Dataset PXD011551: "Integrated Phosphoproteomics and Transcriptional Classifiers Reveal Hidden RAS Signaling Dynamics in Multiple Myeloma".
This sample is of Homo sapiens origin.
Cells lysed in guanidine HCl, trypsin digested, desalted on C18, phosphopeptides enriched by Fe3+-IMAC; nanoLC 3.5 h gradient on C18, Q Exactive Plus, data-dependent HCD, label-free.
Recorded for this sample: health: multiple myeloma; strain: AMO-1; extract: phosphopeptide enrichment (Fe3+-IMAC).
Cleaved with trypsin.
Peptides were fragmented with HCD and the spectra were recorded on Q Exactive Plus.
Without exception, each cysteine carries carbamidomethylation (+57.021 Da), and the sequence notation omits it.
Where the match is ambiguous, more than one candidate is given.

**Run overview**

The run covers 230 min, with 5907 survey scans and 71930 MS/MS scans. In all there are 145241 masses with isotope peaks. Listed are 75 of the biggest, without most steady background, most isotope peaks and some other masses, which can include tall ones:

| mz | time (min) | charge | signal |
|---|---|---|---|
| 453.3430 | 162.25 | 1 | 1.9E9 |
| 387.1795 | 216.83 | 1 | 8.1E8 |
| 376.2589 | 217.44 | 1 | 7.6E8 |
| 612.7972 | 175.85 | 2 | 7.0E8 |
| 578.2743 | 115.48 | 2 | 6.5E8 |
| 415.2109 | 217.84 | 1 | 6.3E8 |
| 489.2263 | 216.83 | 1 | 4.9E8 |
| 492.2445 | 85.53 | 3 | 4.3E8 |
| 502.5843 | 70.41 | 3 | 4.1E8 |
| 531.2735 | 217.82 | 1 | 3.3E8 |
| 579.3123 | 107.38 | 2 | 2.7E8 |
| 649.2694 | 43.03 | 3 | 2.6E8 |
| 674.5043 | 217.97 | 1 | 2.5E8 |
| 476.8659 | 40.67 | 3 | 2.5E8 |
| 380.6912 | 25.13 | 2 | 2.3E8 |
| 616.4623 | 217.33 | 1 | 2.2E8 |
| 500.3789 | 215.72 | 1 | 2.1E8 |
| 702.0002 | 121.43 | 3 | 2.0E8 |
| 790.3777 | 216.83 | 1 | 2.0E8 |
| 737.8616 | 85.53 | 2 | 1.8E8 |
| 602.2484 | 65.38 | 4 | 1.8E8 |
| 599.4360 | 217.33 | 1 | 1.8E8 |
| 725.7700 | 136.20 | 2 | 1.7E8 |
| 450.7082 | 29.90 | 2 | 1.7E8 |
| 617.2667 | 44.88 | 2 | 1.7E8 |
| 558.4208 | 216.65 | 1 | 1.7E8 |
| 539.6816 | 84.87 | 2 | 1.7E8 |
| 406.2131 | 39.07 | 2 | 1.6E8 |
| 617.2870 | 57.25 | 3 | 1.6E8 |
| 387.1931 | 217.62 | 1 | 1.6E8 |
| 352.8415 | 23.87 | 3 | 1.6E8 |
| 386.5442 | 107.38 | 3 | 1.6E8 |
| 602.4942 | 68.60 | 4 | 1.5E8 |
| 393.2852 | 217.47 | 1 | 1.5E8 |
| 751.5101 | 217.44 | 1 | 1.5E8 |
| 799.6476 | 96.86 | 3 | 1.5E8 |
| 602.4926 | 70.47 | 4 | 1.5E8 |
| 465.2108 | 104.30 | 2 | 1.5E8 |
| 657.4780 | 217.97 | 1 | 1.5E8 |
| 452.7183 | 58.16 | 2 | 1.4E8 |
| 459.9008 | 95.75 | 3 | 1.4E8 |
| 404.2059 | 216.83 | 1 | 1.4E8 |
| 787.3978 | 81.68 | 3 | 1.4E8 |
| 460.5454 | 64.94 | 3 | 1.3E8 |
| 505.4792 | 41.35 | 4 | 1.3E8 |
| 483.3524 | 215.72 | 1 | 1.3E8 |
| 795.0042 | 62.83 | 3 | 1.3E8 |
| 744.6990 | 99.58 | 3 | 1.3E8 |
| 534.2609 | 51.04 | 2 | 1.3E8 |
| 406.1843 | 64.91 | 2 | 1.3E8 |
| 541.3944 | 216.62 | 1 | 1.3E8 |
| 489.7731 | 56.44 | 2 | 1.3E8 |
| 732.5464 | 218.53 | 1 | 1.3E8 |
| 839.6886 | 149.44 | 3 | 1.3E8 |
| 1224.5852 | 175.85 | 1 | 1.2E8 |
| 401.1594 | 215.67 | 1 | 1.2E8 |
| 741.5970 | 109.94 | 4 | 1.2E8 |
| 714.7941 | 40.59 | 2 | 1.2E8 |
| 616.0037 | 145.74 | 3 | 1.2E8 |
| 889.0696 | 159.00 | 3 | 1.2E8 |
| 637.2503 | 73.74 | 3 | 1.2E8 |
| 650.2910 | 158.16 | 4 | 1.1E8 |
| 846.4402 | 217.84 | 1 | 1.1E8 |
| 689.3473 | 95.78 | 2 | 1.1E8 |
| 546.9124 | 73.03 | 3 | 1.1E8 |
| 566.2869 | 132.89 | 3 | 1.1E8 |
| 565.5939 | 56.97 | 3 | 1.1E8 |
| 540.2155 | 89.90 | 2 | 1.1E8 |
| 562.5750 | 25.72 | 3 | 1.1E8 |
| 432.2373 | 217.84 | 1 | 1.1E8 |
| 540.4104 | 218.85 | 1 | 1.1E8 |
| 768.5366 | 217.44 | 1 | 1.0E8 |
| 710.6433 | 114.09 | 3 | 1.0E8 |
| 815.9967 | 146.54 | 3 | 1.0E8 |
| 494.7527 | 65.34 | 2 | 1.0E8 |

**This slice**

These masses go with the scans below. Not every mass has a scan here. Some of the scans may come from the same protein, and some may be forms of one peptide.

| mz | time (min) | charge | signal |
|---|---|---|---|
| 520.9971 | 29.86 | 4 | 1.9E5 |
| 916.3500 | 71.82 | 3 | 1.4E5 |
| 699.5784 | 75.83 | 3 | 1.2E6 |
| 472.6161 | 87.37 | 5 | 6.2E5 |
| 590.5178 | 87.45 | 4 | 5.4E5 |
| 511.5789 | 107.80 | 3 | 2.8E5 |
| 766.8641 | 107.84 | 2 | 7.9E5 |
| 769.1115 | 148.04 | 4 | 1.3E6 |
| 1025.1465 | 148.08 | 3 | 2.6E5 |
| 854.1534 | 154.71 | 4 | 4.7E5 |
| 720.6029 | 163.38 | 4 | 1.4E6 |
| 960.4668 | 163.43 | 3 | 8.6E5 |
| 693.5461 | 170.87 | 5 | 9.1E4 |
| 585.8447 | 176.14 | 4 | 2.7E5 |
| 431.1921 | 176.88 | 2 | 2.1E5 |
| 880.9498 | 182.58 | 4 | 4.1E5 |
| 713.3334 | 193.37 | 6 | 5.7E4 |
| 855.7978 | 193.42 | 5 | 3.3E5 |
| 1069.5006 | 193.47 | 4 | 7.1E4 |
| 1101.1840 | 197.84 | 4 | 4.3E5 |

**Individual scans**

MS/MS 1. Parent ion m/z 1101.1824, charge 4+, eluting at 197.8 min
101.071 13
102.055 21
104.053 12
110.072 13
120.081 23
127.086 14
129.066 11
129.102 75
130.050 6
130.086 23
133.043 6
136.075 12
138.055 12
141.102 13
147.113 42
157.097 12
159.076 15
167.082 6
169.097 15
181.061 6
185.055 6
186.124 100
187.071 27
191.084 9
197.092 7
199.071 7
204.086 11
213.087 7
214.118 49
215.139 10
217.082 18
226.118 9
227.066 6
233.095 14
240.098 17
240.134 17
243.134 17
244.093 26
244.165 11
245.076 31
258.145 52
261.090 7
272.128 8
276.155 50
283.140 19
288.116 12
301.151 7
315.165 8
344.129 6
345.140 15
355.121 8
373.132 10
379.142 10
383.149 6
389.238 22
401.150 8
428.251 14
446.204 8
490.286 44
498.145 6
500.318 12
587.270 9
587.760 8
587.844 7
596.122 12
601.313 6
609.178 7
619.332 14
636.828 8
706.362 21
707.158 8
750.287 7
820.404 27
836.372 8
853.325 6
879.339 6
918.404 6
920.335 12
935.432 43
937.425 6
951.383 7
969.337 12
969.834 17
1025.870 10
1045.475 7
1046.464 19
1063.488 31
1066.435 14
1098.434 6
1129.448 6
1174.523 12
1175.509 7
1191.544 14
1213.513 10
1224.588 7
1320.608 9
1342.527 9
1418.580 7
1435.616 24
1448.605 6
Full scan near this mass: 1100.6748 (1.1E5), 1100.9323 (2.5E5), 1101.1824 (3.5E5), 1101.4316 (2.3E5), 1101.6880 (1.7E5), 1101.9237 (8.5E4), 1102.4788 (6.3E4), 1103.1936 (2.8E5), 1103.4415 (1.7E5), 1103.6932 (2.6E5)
Identified fragments:
147.113,y1
276.155,y2
389.238,y3
490.286,y4
619.332,y5
706.362,y6
820.404,y7
935.432,y8
1063.488,y9
1191.544,y10
1435.616,y12
214.118,b2
301.151,b3
836.372,b7
1066.435,b9
1213.513,b10
1342.527,b11
129.102,y1-H2O
130.086,y1-NH3
258.145,y2-H2O
601.313,y5-H2O
918.404,y8-NH3
1045.475,y9-H2O
1046.464,y9-NH3
1174.523,y10-NH3
587.270,y10-H2O^2
587.760,y10-NH3^2
1418.580,y12-NH3
197.092,b2-NH3
283.140,b3-H2O
446.204,b4-H2O
969.337,b16-H3PO4^2
1025.870,b17-H3PO4^2
186.124,a2
157.097,GV internal
159.076,TG internal
187.071,GE internal
199.071,SE-H2O internal
215.139,TI internal
217.082,SE internal
227.066,ED-H2O internal
233.095,MT internal
243.134,IE internal
244.093,QD internal
245.076,ED internal
261.090,EM internal
345.140,TGEG internal
373.132,DEQ internal
101.071,imm. Q
102.055,imm. E
104.053,imm. M
120.081,imm. F
136.075,imm. Y
969.834,b16-H3PO4^2 iso1
ID: NVSYKEDDDFET[Phospho]DS[Phospho]DDLIEMTGEGVDEQQDNSETIEK as its M+2 isotope
Assignment confidence: strong
Alternative assignments: NVSYKEDDDFETDS[Phospho]DDLIEMT[Phospho]GEGVDEQQDNSETIEK as its M+2 isotope - very weak
Protein: Chromodomain-helicase-DNA-binding protein 2 (CHD2, O14647)

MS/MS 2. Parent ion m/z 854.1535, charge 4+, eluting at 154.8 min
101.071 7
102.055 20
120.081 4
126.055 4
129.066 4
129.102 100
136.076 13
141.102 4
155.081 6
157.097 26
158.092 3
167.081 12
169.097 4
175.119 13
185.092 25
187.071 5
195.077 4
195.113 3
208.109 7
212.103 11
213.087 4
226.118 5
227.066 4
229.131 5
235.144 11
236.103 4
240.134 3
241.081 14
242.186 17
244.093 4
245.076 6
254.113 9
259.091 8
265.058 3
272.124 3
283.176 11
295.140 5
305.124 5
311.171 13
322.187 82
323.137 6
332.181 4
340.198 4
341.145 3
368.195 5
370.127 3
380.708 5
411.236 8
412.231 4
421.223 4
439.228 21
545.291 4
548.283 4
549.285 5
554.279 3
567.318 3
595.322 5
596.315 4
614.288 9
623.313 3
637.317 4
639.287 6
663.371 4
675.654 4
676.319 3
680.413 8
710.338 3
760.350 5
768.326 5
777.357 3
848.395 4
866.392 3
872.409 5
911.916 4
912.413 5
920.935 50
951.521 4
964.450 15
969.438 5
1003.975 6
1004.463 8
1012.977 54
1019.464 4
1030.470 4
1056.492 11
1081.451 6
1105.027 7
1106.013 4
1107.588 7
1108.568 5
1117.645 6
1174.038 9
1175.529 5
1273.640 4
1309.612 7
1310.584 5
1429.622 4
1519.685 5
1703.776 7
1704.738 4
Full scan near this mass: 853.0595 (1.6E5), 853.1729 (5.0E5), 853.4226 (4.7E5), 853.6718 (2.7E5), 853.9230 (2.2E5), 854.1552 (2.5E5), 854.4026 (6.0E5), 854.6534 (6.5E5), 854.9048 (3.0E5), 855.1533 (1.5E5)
Identified fragments:
175.119,y1
322.187,y2
639.287,y5
768.326,y6
1081.451,y9
872.409,y16^2
920.935,y17^2
614.288,y17^3
964.450,y18^2
1012.977,y19^2
675.654,y19^3
1056.492,y20^2
1105.027,y21^2
242.186,b2
680.413,b8
951.521,b11
158.092,y1-NH3
912.413,y17-NH3^2
1003.975,y19-H2O^2
1004.463,y19-NH3^2
1107.588,b13-H3PO4
212.103,PGG internal
226.118,GAP internal
254.113,PSS-H2O internal
272.124,PSS internal
283.176,KPG internal
311.171,PGGV internal
340.198,KPGG internal
368.195,PGGVG internal
412.231,PSAR internal
439.228,PGGVGA internal
596.315,PSPSAR internal
102.055,imm. E
120.081,imm. F
ID: LKPGGVGAPSSSS[Phospho]PSPSPSARPGPPPSEEAMDFR
Assignment confidence: weak
Alternative assignments: LKPGGVGAPSSS[Phospho]SPSPSPSARPGPPPSEEAMDFR - very weak
Protein: Symplekin (SYMPK, Q92797), if the peptide is right

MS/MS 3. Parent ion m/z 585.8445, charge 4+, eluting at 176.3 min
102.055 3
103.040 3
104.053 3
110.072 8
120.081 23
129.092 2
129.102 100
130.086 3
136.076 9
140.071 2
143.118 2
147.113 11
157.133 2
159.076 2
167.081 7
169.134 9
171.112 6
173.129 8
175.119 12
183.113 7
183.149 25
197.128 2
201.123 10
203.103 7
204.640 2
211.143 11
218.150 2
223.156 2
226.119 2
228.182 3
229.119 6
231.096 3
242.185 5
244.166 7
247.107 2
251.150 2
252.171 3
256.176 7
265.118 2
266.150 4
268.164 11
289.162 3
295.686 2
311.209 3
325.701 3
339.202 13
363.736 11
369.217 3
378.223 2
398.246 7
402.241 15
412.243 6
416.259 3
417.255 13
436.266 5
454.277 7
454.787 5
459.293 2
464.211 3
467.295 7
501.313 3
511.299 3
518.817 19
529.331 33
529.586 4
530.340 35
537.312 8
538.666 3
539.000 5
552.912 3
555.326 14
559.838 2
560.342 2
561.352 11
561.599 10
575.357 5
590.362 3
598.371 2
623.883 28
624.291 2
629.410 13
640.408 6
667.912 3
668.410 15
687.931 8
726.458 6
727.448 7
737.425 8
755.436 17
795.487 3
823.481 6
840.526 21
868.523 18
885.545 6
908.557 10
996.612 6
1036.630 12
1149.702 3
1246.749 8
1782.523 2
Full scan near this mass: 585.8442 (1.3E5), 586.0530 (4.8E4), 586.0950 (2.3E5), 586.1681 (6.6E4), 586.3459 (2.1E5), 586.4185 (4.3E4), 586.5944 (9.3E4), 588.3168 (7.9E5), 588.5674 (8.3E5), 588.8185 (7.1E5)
Identified fragments:
147.113,y1
417.255,y3
530.340,y4
629.410,y5
726.458,y6
363.736,y6^2
256.176,b2
454.277,b4
555.326,b5
668.410,b6
755.436,b7
378.223,b7^2
868.523,b8
996.612,b9
667.912,b13^2
129.102,y1-H2O
130.086,y1-NH3
795.487,y7-H3PO4
398.246,y7-H3PO4^2
908.557,y8-H3PO4
454.787,y8-H3PO4^2
1036.630,y10-H3PO4
518.817,y10-H3PO4^2
1149.702,y11-H3PO4
575.357,y11-H3PO4^2
687.931,y13-H3PO4^2
120.081,b2-NH3^2
436.266,b4-H2O
537.312,b5-H2O
325.701,b6-H2O^2
737.425,b7-H2O
369.217,b7-H2O^2
1246.749,b12-NH3
623.883,b12-NH3^2
228.182,a2
727.448,a7
840.526,a8
561.352,parent-H3PO4^4
143.118,LG-CO internal
169.134,VP-CO internal
171.112,LG internal
173.129,LS-CO internal
183.113,LS-H2O internal
183.149,PL-CO internal
197.128,VP internal
201.123,LS internal
203.103,TT internal
211.143,PL internal
242.185,IK internal
268.164,PLG internal
339.202,PLGA internal
561.599,parent-H3PO4^4 iso1
ID: RVPTTLSIKPLGAIS[Phospho]PVLNRK
Assignment confidence: very strong
Protein: PDZ domain-containing protein 8 (PDZD8, Q8NEN9)

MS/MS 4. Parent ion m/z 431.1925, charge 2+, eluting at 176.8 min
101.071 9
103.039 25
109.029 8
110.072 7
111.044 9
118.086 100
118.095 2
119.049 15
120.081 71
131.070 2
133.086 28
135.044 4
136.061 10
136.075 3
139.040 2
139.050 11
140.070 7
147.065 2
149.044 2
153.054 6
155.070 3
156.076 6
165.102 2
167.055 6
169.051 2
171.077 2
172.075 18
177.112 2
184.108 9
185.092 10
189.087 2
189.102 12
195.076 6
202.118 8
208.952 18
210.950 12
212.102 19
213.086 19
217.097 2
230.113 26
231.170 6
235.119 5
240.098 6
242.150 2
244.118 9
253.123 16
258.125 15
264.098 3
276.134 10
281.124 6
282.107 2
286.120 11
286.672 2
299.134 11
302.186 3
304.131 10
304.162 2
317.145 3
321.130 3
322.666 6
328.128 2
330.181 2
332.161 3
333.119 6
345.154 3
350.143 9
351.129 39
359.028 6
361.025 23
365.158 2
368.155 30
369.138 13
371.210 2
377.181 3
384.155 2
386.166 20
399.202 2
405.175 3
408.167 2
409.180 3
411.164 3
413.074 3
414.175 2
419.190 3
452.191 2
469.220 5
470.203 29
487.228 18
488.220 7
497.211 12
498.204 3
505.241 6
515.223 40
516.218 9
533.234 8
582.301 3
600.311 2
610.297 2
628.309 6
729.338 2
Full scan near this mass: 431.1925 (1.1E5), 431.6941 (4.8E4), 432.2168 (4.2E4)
Identified fragments:
118.086,y1
231.170,y2
230.113,b2
317.145,b3
212.102,b2-H2O
213.086,b2-NH3
299.134,b3-H2O
386.166,b4-H3PO4
533.234,b5-H3PO4
101.071,a1
202.118,a2
120.081,imm. F
ID: QTSS[Phospho]FLV
Assignment confidence: strong
Alternative assignments: QTS[Phospho]SFLV - very weak
Protein: Junctional adhesion molecule A (F11R, Q9Y624)

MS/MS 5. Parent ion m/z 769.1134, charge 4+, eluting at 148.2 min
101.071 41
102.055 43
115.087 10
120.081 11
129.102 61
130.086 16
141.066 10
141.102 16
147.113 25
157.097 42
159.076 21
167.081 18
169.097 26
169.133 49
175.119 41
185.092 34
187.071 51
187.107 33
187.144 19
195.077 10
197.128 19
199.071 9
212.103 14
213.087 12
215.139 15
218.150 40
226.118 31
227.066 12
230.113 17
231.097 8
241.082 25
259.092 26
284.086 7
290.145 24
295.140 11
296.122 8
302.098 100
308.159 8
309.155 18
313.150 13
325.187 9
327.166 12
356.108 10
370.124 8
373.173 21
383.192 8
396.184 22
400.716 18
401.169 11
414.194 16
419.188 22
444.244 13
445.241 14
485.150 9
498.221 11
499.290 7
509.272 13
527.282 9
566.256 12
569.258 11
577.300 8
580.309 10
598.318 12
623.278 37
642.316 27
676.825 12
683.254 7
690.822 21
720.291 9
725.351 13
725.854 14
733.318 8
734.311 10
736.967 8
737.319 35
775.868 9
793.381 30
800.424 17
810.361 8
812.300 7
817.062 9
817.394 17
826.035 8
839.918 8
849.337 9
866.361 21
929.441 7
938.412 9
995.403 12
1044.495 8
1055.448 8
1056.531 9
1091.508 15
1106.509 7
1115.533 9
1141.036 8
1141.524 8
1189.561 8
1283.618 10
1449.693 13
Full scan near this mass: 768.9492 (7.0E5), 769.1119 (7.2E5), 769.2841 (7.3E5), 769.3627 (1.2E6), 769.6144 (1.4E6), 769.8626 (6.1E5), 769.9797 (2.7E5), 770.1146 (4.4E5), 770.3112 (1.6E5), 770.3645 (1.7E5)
Identified fragments:
147.113,y1
218.150,y2
444.244,y4
800.424,y7
400.716,y7^2
1044.495,y9
1115.533,y10
1283.618,y12
642.316,y12^2
826.035,y23^3
185.092,b2
313.150,b3
414.194,b4
527.282,b5
598.318,b6
129.102,y1-H2O
130.086,y1-NH3
676.825,y13-H3PO4^2
1449.693,y14-H3PO4
725.351,y14-H3PO4^2
775.868,y15-H3PO4^2
839.918,y16-H3PO4^2
1091.508,y21-H3PO4^2
1141.036,y22-H3PO4^2
1189.561,y23-H3PO4^2
167.081,b2-H2O
295.140,b3-H2O
296.122,b3-NH3
396.184,b4-H2O
509.272,b5-H2O
580.309,b6-H2O
157.097,a2
499.290,a5
284.086,GED-H2O internal
302.098,GED internal
309.155,PQT-H2O internal
325.187,APVG internal
327.166,PQT internal
383.192,PVGE internal
401.169,VGED internal
498.221,PVGED internal
569.258,PVGEDA internal
101.071,imm. Q
102.055,imm. E
725.854,y14-H3PO4^2 iso1
ID: SPQTLAPVGEDAMKTPS[Phospho]PAAEDAREPEAK
Assignment confidence: very strong
Protein: Symplekin (SYMPK, Q92797)

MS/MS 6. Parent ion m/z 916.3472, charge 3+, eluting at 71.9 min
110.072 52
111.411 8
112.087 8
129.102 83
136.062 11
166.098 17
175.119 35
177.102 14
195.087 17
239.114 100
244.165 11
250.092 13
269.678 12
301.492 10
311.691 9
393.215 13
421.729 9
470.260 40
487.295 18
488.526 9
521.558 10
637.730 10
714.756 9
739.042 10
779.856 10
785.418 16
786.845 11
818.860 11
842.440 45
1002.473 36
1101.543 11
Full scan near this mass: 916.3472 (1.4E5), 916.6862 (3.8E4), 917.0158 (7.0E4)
Identified fragments:
175.119,y1
487.295,y4
785.418,y7
393.215,y7^2
842.440,y8
421.729,y8^2
1002.473,y9
1101.543,y10
239.114,b2
786.845,y15-H2O^2
110.072,imm. H
112.087,imm. R-NH3
ID: HTPN[Deamidated]T[Phospho]S[Phospho]DNEGSDTEVCGPNSPSKR
Assignment confidence: very weak
Alternative assignments: HTPNT[Phospho]S[Phospho]DN[Deamidated]EGSDTEVCGPNSPSKR - very weak; HTPNTS[Phospho]DNEGS[Phospho]DTEVCGPNSPSKR as its M+1 isotope - very weak
Protein: PDZ domain-containing protein 8 (PDZD8, Q8NEN9), if the peptide is right

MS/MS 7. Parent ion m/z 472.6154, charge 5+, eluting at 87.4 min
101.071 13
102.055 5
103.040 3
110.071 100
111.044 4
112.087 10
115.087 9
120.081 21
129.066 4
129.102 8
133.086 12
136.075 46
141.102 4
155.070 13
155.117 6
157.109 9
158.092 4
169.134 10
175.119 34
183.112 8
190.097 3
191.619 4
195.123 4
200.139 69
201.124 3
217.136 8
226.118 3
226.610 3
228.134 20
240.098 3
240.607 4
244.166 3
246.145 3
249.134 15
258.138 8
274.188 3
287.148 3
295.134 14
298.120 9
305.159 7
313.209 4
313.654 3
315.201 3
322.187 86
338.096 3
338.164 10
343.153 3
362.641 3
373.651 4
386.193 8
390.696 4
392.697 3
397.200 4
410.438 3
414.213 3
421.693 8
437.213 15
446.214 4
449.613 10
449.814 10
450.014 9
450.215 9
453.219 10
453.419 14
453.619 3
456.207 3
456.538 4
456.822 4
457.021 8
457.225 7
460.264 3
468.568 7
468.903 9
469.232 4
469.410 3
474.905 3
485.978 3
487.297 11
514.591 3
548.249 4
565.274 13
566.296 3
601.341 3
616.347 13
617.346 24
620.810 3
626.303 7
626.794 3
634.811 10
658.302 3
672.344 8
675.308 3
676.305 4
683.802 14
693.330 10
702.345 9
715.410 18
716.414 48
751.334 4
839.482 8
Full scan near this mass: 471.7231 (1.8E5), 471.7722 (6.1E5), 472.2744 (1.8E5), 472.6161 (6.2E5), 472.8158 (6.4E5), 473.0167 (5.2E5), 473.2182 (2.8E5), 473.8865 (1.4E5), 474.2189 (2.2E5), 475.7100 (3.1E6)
Identified fragments:
175.119,y1
322.187,y2
437.213,y3
565.274,y4
693.330,y5
313.209,b2
157.109,b2^2
240.607,b3^2
298.120,b4^2
362.641,b5^2
343.153,b7^3
683.802,b10^2
456.207,b10^3
158.092,y1-NH3
305.159,y2-NH3
548.249,y4-NH3
676.305,y5-NH3
338.164,y5-H2O^2
191.619,b3-H3PO4^2
249.134,b4-H3PO4^2
626.303,b5-H3PO4
313.654,b5-H3PO4^2
634.811,b10-H3PO4^2
226.118,PQ internal
101.071,imm. Q
102.055,imm. E
110.071,imm. H
112.087,imm. R-NH3
120.081,imm. F
136.075,imm. Y
456.538,b10^3 iso1
ID: RRS[Phospho]DEFRPQNYHQQDFR
Assignment confidence: very strong
Protein: Chromodomain-helicase-DNA-binding protein 2 (CHD2, O14647)

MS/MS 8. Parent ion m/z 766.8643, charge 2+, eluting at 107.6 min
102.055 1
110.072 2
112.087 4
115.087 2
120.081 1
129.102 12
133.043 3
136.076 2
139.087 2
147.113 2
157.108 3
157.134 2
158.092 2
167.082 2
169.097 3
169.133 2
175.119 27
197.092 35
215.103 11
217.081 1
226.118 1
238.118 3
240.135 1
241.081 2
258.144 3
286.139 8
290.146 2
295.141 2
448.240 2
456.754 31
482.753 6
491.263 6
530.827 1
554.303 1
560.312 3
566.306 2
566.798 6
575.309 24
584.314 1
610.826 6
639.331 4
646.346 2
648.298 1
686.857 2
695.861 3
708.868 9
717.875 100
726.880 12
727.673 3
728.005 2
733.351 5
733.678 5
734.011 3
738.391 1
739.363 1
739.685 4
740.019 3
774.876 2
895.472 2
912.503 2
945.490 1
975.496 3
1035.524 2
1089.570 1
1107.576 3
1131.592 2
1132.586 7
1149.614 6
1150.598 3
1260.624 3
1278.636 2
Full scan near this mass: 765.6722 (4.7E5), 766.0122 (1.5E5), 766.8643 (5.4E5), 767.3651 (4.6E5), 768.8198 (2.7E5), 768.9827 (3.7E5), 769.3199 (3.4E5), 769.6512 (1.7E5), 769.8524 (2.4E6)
Identified fragments:
175.119,y1
290.146,y2
912.503,y7
456.754,y7^2
215.103,b2
286.139,b3
157.108,y1-H2O
158.092,y1-NH3
895.472,y7-NH3
448.240,y7-NH3^2
491.263,y8-H3PO4^2
1149.614,y10-H3PO4
575.309,y10-H3PO4^2
610.826,y11-H3PO4^2
646.346,y12-H3PO4^2
197.092,b2-H2O
1260.624,b12-H3PO4
258.144,a3
717.875,parent-H3PO4^2
169.097,AP internal
226.118,PQ internal
240.135,AAP internal
738.391,PQQIRD internal
112.087,imm. R-NH3
ID: [Acetyl]-TAAPAS[Phospho]PQQIRDR
Assignment confidence: very strong
Protein: Mediator of RNA polymerase II transcription subunit 26 (MED26, O95402)

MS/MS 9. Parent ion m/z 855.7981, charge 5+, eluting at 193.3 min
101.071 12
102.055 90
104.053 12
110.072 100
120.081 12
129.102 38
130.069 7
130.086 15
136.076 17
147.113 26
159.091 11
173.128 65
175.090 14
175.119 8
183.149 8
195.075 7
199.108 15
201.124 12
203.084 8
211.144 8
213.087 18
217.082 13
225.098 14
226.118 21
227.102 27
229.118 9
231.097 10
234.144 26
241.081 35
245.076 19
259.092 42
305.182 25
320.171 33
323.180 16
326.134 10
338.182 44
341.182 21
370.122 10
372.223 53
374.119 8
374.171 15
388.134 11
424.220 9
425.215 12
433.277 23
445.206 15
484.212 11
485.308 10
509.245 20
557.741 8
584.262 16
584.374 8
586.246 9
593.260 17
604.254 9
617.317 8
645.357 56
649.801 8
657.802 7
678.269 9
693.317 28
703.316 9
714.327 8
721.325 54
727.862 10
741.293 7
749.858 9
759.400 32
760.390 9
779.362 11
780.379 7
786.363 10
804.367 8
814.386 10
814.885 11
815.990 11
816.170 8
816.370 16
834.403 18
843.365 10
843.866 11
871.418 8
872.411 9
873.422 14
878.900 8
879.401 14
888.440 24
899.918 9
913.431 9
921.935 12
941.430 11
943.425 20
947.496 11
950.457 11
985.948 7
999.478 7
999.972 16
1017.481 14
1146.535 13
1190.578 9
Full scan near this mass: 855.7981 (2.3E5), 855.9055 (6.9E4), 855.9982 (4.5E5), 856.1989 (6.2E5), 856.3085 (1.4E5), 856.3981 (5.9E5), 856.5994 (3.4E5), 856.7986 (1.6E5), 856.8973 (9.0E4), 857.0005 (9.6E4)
Identified fragments:
147.113,y1
234.144,y2
305.182,y3
433.277,y4
645.357,y6
323.180,y6^2
759.400,y7
888.440,y8
1017.481,y9
509.245,y9^2
1146.535,y10
921.935,y16^2
201.124,b2
338.182,b3
425.215,b4
703.316,b6
804.367,b7
941.430,b8
584.262,b10^2
657.802,b11^2
693.317,b12^2
749.858,b13^2
814.386,b14^2
878.900,b15^2
943.425,b16^2
999.972,b17^2
129.102,y1-H2O
130.086,y1-NH3
871.418,y8-NH3
999.478,y9-H2O
913.431,y16-NH3^2
320.171,b3-H2O
786.363,b7-H2O
173.128,a2
183.149,LP-CO internal
199.108,PE-CO internal
211.144,LP internal
213.087,PD internal
217.082,DE-CO internal
225.098,HS internal
227.102,PE internal
229.118,LD internal
231.097,EE-CO internal
241.081,EE-H2O internal
245.076,DE internal
259.092,EE internal
341.182,PDK internal
370.122,EEE-H2O internal
374.119,DEE internal
374.171,PEF internal
388.134,EEE internal
445.206,PEFA internal
102.055,imm. E
104.053,imm. M
110.072,imm. H
120.081,imm. F
814.885,b14^2 iso1
879.401,b15^2 iso1
ID: SIHSFMTHPEFAIEEELPRT[Phospho]PLLDEEEEENPDKASK
Assignment confidence: very strong
Protein: Plasma membrane calcium-transporting ATPase 4 (ATP2B4, P23634)

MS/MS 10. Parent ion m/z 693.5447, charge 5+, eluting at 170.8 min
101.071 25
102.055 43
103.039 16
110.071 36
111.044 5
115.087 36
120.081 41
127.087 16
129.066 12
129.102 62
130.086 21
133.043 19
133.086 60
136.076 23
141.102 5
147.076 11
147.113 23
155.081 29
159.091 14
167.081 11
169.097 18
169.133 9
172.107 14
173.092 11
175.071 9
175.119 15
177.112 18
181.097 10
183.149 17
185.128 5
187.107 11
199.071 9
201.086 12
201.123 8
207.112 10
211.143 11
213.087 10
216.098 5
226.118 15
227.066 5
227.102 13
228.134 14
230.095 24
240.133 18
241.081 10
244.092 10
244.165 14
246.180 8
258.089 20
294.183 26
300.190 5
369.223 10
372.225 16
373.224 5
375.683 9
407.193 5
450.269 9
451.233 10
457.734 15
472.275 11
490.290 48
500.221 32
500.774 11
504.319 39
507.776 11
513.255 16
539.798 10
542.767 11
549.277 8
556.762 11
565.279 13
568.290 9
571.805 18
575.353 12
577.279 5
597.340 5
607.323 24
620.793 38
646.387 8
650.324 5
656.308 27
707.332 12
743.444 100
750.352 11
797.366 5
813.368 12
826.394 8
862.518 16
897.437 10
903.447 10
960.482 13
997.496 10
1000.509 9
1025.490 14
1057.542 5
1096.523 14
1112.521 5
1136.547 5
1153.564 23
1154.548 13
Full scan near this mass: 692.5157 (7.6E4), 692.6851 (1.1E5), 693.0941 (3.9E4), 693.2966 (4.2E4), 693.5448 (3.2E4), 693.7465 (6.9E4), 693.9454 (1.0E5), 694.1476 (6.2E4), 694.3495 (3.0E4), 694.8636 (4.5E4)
Identified fragments:
147.113,y1
294.183,y2
504.319,y4
575.353,y5
646.387,y6
743.444,y7
372.225,y7^2
1000.509,y9
500.774,y9^2
1057.542,y10
813.368,b6
407.193,b6^2
500.221,b8^2
1112.521,b9
556.762,b9^2
620.793,b10^2
656.308,b11^2
129.102,y1-H2O
130.086,y1-NH3
490.290,b4-H3PO4
451.233,b8-H3PO4^2
507.776,b9-H3PO4^2
571.805,b10-H3PO4^2
607.323,b11-H3PO4^2
226.118,APG internal
240.133,PAA internal
450.269,PAAPI internal
597.340,PAAPIF internal
101.071,imm. Q
102.055,imm. E
110.071,imm. H
120.081,imm. F
133.043,imm. C(cam)
ID: HRLT[Phospho]PQEGLQAPGGSLREEAQAGPCPAAPIFK
Assignment confidence: strong
Protein: AT-rich interactive domain-containing protein 5A (ARID5A, Q03989)

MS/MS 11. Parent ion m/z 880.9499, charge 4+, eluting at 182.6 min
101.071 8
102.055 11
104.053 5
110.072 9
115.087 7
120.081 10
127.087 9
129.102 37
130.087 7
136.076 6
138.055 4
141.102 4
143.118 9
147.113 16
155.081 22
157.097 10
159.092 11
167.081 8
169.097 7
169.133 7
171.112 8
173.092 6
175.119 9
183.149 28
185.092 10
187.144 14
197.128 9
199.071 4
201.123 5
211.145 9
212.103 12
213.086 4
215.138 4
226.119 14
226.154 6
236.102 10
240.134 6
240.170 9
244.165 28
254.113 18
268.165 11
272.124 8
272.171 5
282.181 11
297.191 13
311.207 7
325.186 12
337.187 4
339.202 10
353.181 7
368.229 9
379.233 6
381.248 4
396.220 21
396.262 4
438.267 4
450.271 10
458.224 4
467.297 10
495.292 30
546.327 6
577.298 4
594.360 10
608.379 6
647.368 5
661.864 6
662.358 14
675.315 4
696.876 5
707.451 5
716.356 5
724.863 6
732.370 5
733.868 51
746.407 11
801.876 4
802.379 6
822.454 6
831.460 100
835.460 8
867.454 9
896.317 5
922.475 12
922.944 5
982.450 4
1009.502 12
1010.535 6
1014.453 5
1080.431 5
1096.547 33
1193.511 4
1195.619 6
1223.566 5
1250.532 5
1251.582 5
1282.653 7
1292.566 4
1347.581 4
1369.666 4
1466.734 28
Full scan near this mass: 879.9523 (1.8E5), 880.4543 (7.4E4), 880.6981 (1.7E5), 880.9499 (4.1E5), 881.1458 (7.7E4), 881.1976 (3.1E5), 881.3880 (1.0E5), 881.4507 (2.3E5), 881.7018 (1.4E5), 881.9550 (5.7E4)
Identified fragments:
147.113,y1
244.165,y2
546.327,y5
647.368,y6
835.460,y8
922.475,y9
1009.502,y10
1096.547,y11
1195.619,y12
1282.653,y13
1369.666,y14
1466.734,y15
733.868,y15^2
867.454,y18^2
157.097,b2
495.292,b6
594.360,b7
707.451,b8
801.876,b16^2
130.087,y1-NH3
226.154,y2-H2O
724.863,y15-H2O^2
129.102,a2
467.297,a6
212.103,GGP internal
226.119,AGP internal
254.113,PSS-H2O internal
268.165,GPL internal
272.124,PSS internal
282.181,PLA internal
325.186,GGPL internal
339.202,GPLA internal
381.248,PLAV internal
458.224,PSSVS internal
102.055,imm. E
802.379,b16^2 iso1
ID: VGGPLAVLGPS[Phospho]RSSEDLAGPLPSSVSSSSTTSSKPK as its M+1 isotope
Assignment confidence: strong

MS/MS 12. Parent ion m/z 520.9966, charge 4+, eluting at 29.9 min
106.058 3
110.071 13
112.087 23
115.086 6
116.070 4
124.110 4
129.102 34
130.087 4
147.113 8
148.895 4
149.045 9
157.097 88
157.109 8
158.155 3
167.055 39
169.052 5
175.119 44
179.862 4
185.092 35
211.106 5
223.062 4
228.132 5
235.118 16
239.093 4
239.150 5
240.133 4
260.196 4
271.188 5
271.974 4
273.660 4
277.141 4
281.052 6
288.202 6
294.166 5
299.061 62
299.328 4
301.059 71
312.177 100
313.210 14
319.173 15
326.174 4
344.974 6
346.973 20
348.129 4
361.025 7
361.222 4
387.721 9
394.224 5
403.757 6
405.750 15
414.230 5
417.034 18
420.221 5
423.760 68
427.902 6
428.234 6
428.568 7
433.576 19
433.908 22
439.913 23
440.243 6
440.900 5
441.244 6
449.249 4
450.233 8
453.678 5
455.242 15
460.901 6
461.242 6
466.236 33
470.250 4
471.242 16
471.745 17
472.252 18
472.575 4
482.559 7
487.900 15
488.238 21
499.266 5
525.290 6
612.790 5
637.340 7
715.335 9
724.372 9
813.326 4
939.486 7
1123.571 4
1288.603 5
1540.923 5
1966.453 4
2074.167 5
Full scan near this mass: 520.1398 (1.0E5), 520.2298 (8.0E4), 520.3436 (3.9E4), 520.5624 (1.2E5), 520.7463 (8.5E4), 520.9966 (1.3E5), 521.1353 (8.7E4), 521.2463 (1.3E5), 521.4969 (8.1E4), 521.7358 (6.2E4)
Identified fragments:
175.119,y1
312.177,y2
637.340,y5
319.173,y5^2
724.372,y6
470.250,y8^2
185.092,b2
157.109,y1-H2O
294.166,y2-H2O
461.242,y8-H2O^2
157.097,a2
441.244,PSQK internal
110.071,imm. H
112.087,imm. R-NH3
ID: SPPSQKS[Phospho]PHDSKSPLDHR as its M+1 isotope
Assignment confidence: weak
Alternative assignments: SPPS[Phospho]QKSPHDSKSPLDHR as its M+1 isotope - very weak
Protein: Chromodomain-helicase-DNA-binding protein 2 (CHD2, O14647)

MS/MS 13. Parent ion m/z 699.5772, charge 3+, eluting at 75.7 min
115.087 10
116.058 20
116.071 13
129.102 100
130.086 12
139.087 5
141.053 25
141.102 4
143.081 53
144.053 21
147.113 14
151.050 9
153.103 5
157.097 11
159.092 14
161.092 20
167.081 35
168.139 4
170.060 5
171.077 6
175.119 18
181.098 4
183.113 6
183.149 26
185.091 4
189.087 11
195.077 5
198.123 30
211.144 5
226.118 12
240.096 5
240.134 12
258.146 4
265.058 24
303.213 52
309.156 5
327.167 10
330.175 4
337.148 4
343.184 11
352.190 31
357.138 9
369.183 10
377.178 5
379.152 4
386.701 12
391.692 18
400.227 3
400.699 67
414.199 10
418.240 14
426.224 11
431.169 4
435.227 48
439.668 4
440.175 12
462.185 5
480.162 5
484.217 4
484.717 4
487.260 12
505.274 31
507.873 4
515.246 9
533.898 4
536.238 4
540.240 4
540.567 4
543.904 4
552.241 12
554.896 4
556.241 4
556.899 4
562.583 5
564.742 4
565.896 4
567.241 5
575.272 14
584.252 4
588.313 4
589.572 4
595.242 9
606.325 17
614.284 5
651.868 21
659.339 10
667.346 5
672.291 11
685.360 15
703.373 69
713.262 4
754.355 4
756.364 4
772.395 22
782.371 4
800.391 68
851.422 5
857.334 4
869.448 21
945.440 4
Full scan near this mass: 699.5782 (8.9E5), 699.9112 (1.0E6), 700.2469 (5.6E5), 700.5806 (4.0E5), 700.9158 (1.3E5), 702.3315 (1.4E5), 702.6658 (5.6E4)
Identified fragments: no ion series assigned
ID: none found

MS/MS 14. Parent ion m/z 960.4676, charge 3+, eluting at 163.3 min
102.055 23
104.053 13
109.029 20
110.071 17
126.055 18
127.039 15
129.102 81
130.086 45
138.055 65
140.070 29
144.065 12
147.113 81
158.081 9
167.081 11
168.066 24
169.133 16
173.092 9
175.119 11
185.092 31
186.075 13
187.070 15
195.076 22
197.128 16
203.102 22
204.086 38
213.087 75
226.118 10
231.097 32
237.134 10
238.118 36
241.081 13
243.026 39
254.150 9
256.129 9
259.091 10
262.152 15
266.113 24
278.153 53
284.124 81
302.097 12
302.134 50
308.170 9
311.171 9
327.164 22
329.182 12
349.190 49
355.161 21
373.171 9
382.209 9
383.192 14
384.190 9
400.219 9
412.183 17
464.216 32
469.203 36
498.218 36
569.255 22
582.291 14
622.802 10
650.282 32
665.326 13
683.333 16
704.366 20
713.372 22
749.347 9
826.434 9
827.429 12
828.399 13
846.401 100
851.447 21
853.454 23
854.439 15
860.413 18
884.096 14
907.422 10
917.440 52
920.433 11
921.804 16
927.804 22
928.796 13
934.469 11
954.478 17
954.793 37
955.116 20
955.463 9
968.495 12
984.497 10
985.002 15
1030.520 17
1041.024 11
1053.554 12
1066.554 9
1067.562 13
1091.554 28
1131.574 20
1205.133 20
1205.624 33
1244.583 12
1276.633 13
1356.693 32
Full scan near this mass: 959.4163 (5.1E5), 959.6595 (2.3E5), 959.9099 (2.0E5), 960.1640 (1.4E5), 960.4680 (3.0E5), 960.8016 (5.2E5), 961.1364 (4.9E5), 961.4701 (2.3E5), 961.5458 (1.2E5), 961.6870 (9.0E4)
Identified fragments:
147.113,y1
278.153,y2
349.190,y3
464.216,y4
650.282,y6
749.347,y7
846.401,y8
917.440,y9
1030.520,y10
1131.574,y11
231.097,b2
302.134,b3
373.171,b4
129.102,y1-H2O
130.086,y1-NH3
984.497,y18-H3PO4^2
1091.554,y20-H3PO4^2
1205.133,y23-H3PO4^2
213.087,b2-H2O
284.124,b3-H2O
355.161,b4-H2O
412.183,b5-H2O
469.203,b6-H2O
582.291,b7-H2O
683.333,b8-H2O
1053.554,b11-H2O
713.372,b14-H3PO4^2
102.055,a1
203.102,a2
927.804,parent-H3PO4^3
954.793,parent-NH3^3
169.133,PV-CO internal
173.092,TA internal
187.070,GE internal
197.128,PV internal
226.118,PQ internal
241.081,EE-H2O internal
254.150,PVG internal
259.091,EE internal
302.097,GED internal
327.164,PQT internal
329.182,GGLT internal
383.192,PVGE internal
498.218,PVGED internal
569.255,PVGEDA internal
104.053,imm. M
985.002,y18-H3PO4^2 iso1
ID: ETAAGGLTLKEERS[Phospho]PQTLAPVGEDAMK
Assignment confidence: very strong
Protein: Symplekin (SYMPK, Q92797)

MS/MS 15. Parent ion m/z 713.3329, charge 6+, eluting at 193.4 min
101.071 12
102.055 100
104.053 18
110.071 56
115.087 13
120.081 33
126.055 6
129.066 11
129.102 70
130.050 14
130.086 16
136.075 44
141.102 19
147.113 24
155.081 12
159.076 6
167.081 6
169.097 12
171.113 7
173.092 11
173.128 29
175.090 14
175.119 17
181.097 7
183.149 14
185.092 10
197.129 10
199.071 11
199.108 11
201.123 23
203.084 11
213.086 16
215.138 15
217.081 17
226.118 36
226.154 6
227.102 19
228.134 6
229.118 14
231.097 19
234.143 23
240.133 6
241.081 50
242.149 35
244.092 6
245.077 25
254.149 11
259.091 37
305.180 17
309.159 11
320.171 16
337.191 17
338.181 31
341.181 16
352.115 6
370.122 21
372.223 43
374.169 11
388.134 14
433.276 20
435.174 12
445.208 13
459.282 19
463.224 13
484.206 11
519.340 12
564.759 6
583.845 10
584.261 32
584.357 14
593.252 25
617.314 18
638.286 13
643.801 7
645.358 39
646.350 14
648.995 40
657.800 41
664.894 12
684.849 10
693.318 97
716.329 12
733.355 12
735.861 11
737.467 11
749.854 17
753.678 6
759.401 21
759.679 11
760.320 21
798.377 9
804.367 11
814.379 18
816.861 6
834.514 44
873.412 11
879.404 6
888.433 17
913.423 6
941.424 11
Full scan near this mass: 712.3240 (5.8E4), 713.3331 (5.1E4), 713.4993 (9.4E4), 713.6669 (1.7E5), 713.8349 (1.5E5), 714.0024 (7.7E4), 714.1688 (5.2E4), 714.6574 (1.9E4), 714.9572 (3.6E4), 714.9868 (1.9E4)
Same neutral mass as scan 9, in a different charge state and at about the same time. Shared peaks include that scan's b14^2, y1, y2, y3, y4, y6, y7 and y8.
Identified fragments:
147.113,y1
234.143,y2
305.180,y3
433.276,y4
645.358,y6
759.401,y7
888.433,y8
638.286,y11^2
760.320,y13^2
816.861,y14^2
873.412,y15^2
759.679,y19^3
201.123,b2
338.181,b3
804.367,b7
941.424,b8
584.261,b10^2
657.800,b11^2
693.318,b12^2
749.854,b13^2
814.379,b14^2
129.102,y1-H2O
130.086,y1-NH3
564.759,y10-H2O^2
913.423,y16-NH3^2
320.171,b3-H2O
173.128,a2
341.181,PDK internal
370.122,EEE-H2O internal
374.169,PEF internal
388.134,EEE internal
435.174,PRT[Phospho] internal
445.208,PEFA internal
102.055,imm. E
104.053,imm. M
110.071,imm. H
120.081,imm. F
ID: SIHSFMTHPEFAIEEELPRT[Phospho]PLLDEEEEENPDKASK
Assignment confidence: very strong
Protein: Plasma membrane calcium-transporting ATPase 4 (ATP2B4, P23634)

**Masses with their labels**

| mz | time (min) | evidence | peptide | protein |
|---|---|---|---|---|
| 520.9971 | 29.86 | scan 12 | SPPSQKS[Phospho]PHDSKSPLDHR as its M+1 isotope (site uncertain) | CHD2 |
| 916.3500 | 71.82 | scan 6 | HTPN[Deamidated]T[Phospho]S[Phospho]DNEGSDTEVCGPNSPSKR (only a guess) | PDZD8, if the peptide is right |
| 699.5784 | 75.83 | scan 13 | unknown | - |
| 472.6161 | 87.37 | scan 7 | RRS[Phospho]DEFRPQNYHQQDFR | CHD2 |
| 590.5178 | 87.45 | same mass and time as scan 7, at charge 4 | RRS[Phospho]DEFRPQNYHQQDFR | CHD2 |
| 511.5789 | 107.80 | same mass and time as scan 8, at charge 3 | [Acetyl]-TAAPAS[Phospho]PQQIRDR | MED26 |
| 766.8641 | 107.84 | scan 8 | [Acetyl]-TAAPAS[Phospho]PQQIRDR | MED26 |
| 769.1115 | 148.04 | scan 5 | SPQTLAPVGEDAMKTPS[Phospho]PAAEDAREPEAK | SYMPK |
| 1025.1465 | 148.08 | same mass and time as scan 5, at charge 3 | SPQTLAPVGEDAMKTPS[Phospho]PAAEDAREPEAK | SYMPK |
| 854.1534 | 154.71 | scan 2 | LKPGGVGAPSSSS[Phospho]PSPSPSARPGPPPSEEAMDFR (uncertain) | SYMPK, if the peptide is right |
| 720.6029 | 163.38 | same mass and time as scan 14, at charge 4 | ETAAGGLTLKEERS[Phospho]PQTLAPVGEDAMK | SYMPK |
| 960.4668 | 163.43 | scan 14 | ETAAGGLTLKEERS[Phospho]PQTLAPVGEDAMK | SYMPK |
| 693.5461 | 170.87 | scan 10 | HRLT[Phospho]PQEGLQAPGGSLREEAQAGPCPAAPIFK | ARID5A |
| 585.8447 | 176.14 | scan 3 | RVPTTLSIKPLGAIS[Phospho]PVLNRK | PDZD8 |
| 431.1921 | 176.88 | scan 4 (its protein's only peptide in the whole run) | QTSS[Phospho]FLV (site uncertain) | F11R (rests on one peptide) |
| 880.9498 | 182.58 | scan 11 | VGGPLAVLGPS[Phospho]RSSEDLAGPLPSSVSSSSTTSSKPK as its M+1 isotope | - |
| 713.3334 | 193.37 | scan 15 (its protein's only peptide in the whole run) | SIHSFMTHPEFAIEEELPRT[Phospho]PLLDEEEEENPDKASK | ATP2B4 (rests on one peptide) |
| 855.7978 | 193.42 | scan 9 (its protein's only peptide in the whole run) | SIHSFMTHPEFAIEEELPRT[Phospho]PLLDEEEEENPDKASK | ATP2B4 (rests on one peptide) |
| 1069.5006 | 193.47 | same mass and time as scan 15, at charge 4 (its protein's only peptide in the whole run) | SIHSFMTHPEFAIEEELPRT[Phospho]PLLDEEEEENPDKASK | ATP2B4 (rests on one peptide) |
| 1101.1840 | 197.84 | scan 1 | NVSYKEDDDFET[Phospho]DS[Phospho]DDLIEMTGEGVDEQQDNSETIEK as its M+2 isotope (site uncertain) | CHD2 |

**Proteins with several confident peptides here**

- Scans 1, 7 and 12: 3 peptides of Chromodomain-helicase-DNA-binding protein 2 (CHD2, O14647). These scans cover residues 229-265, 1726-1742 and 1789-1806 of its 1828 residues.
- Scans 5 and 14: 2 peptides of Symplekin (SYMPK, Q92797). These scans cover residues 1230-1271 of its 1274 residues. Scan 2 may belong here too.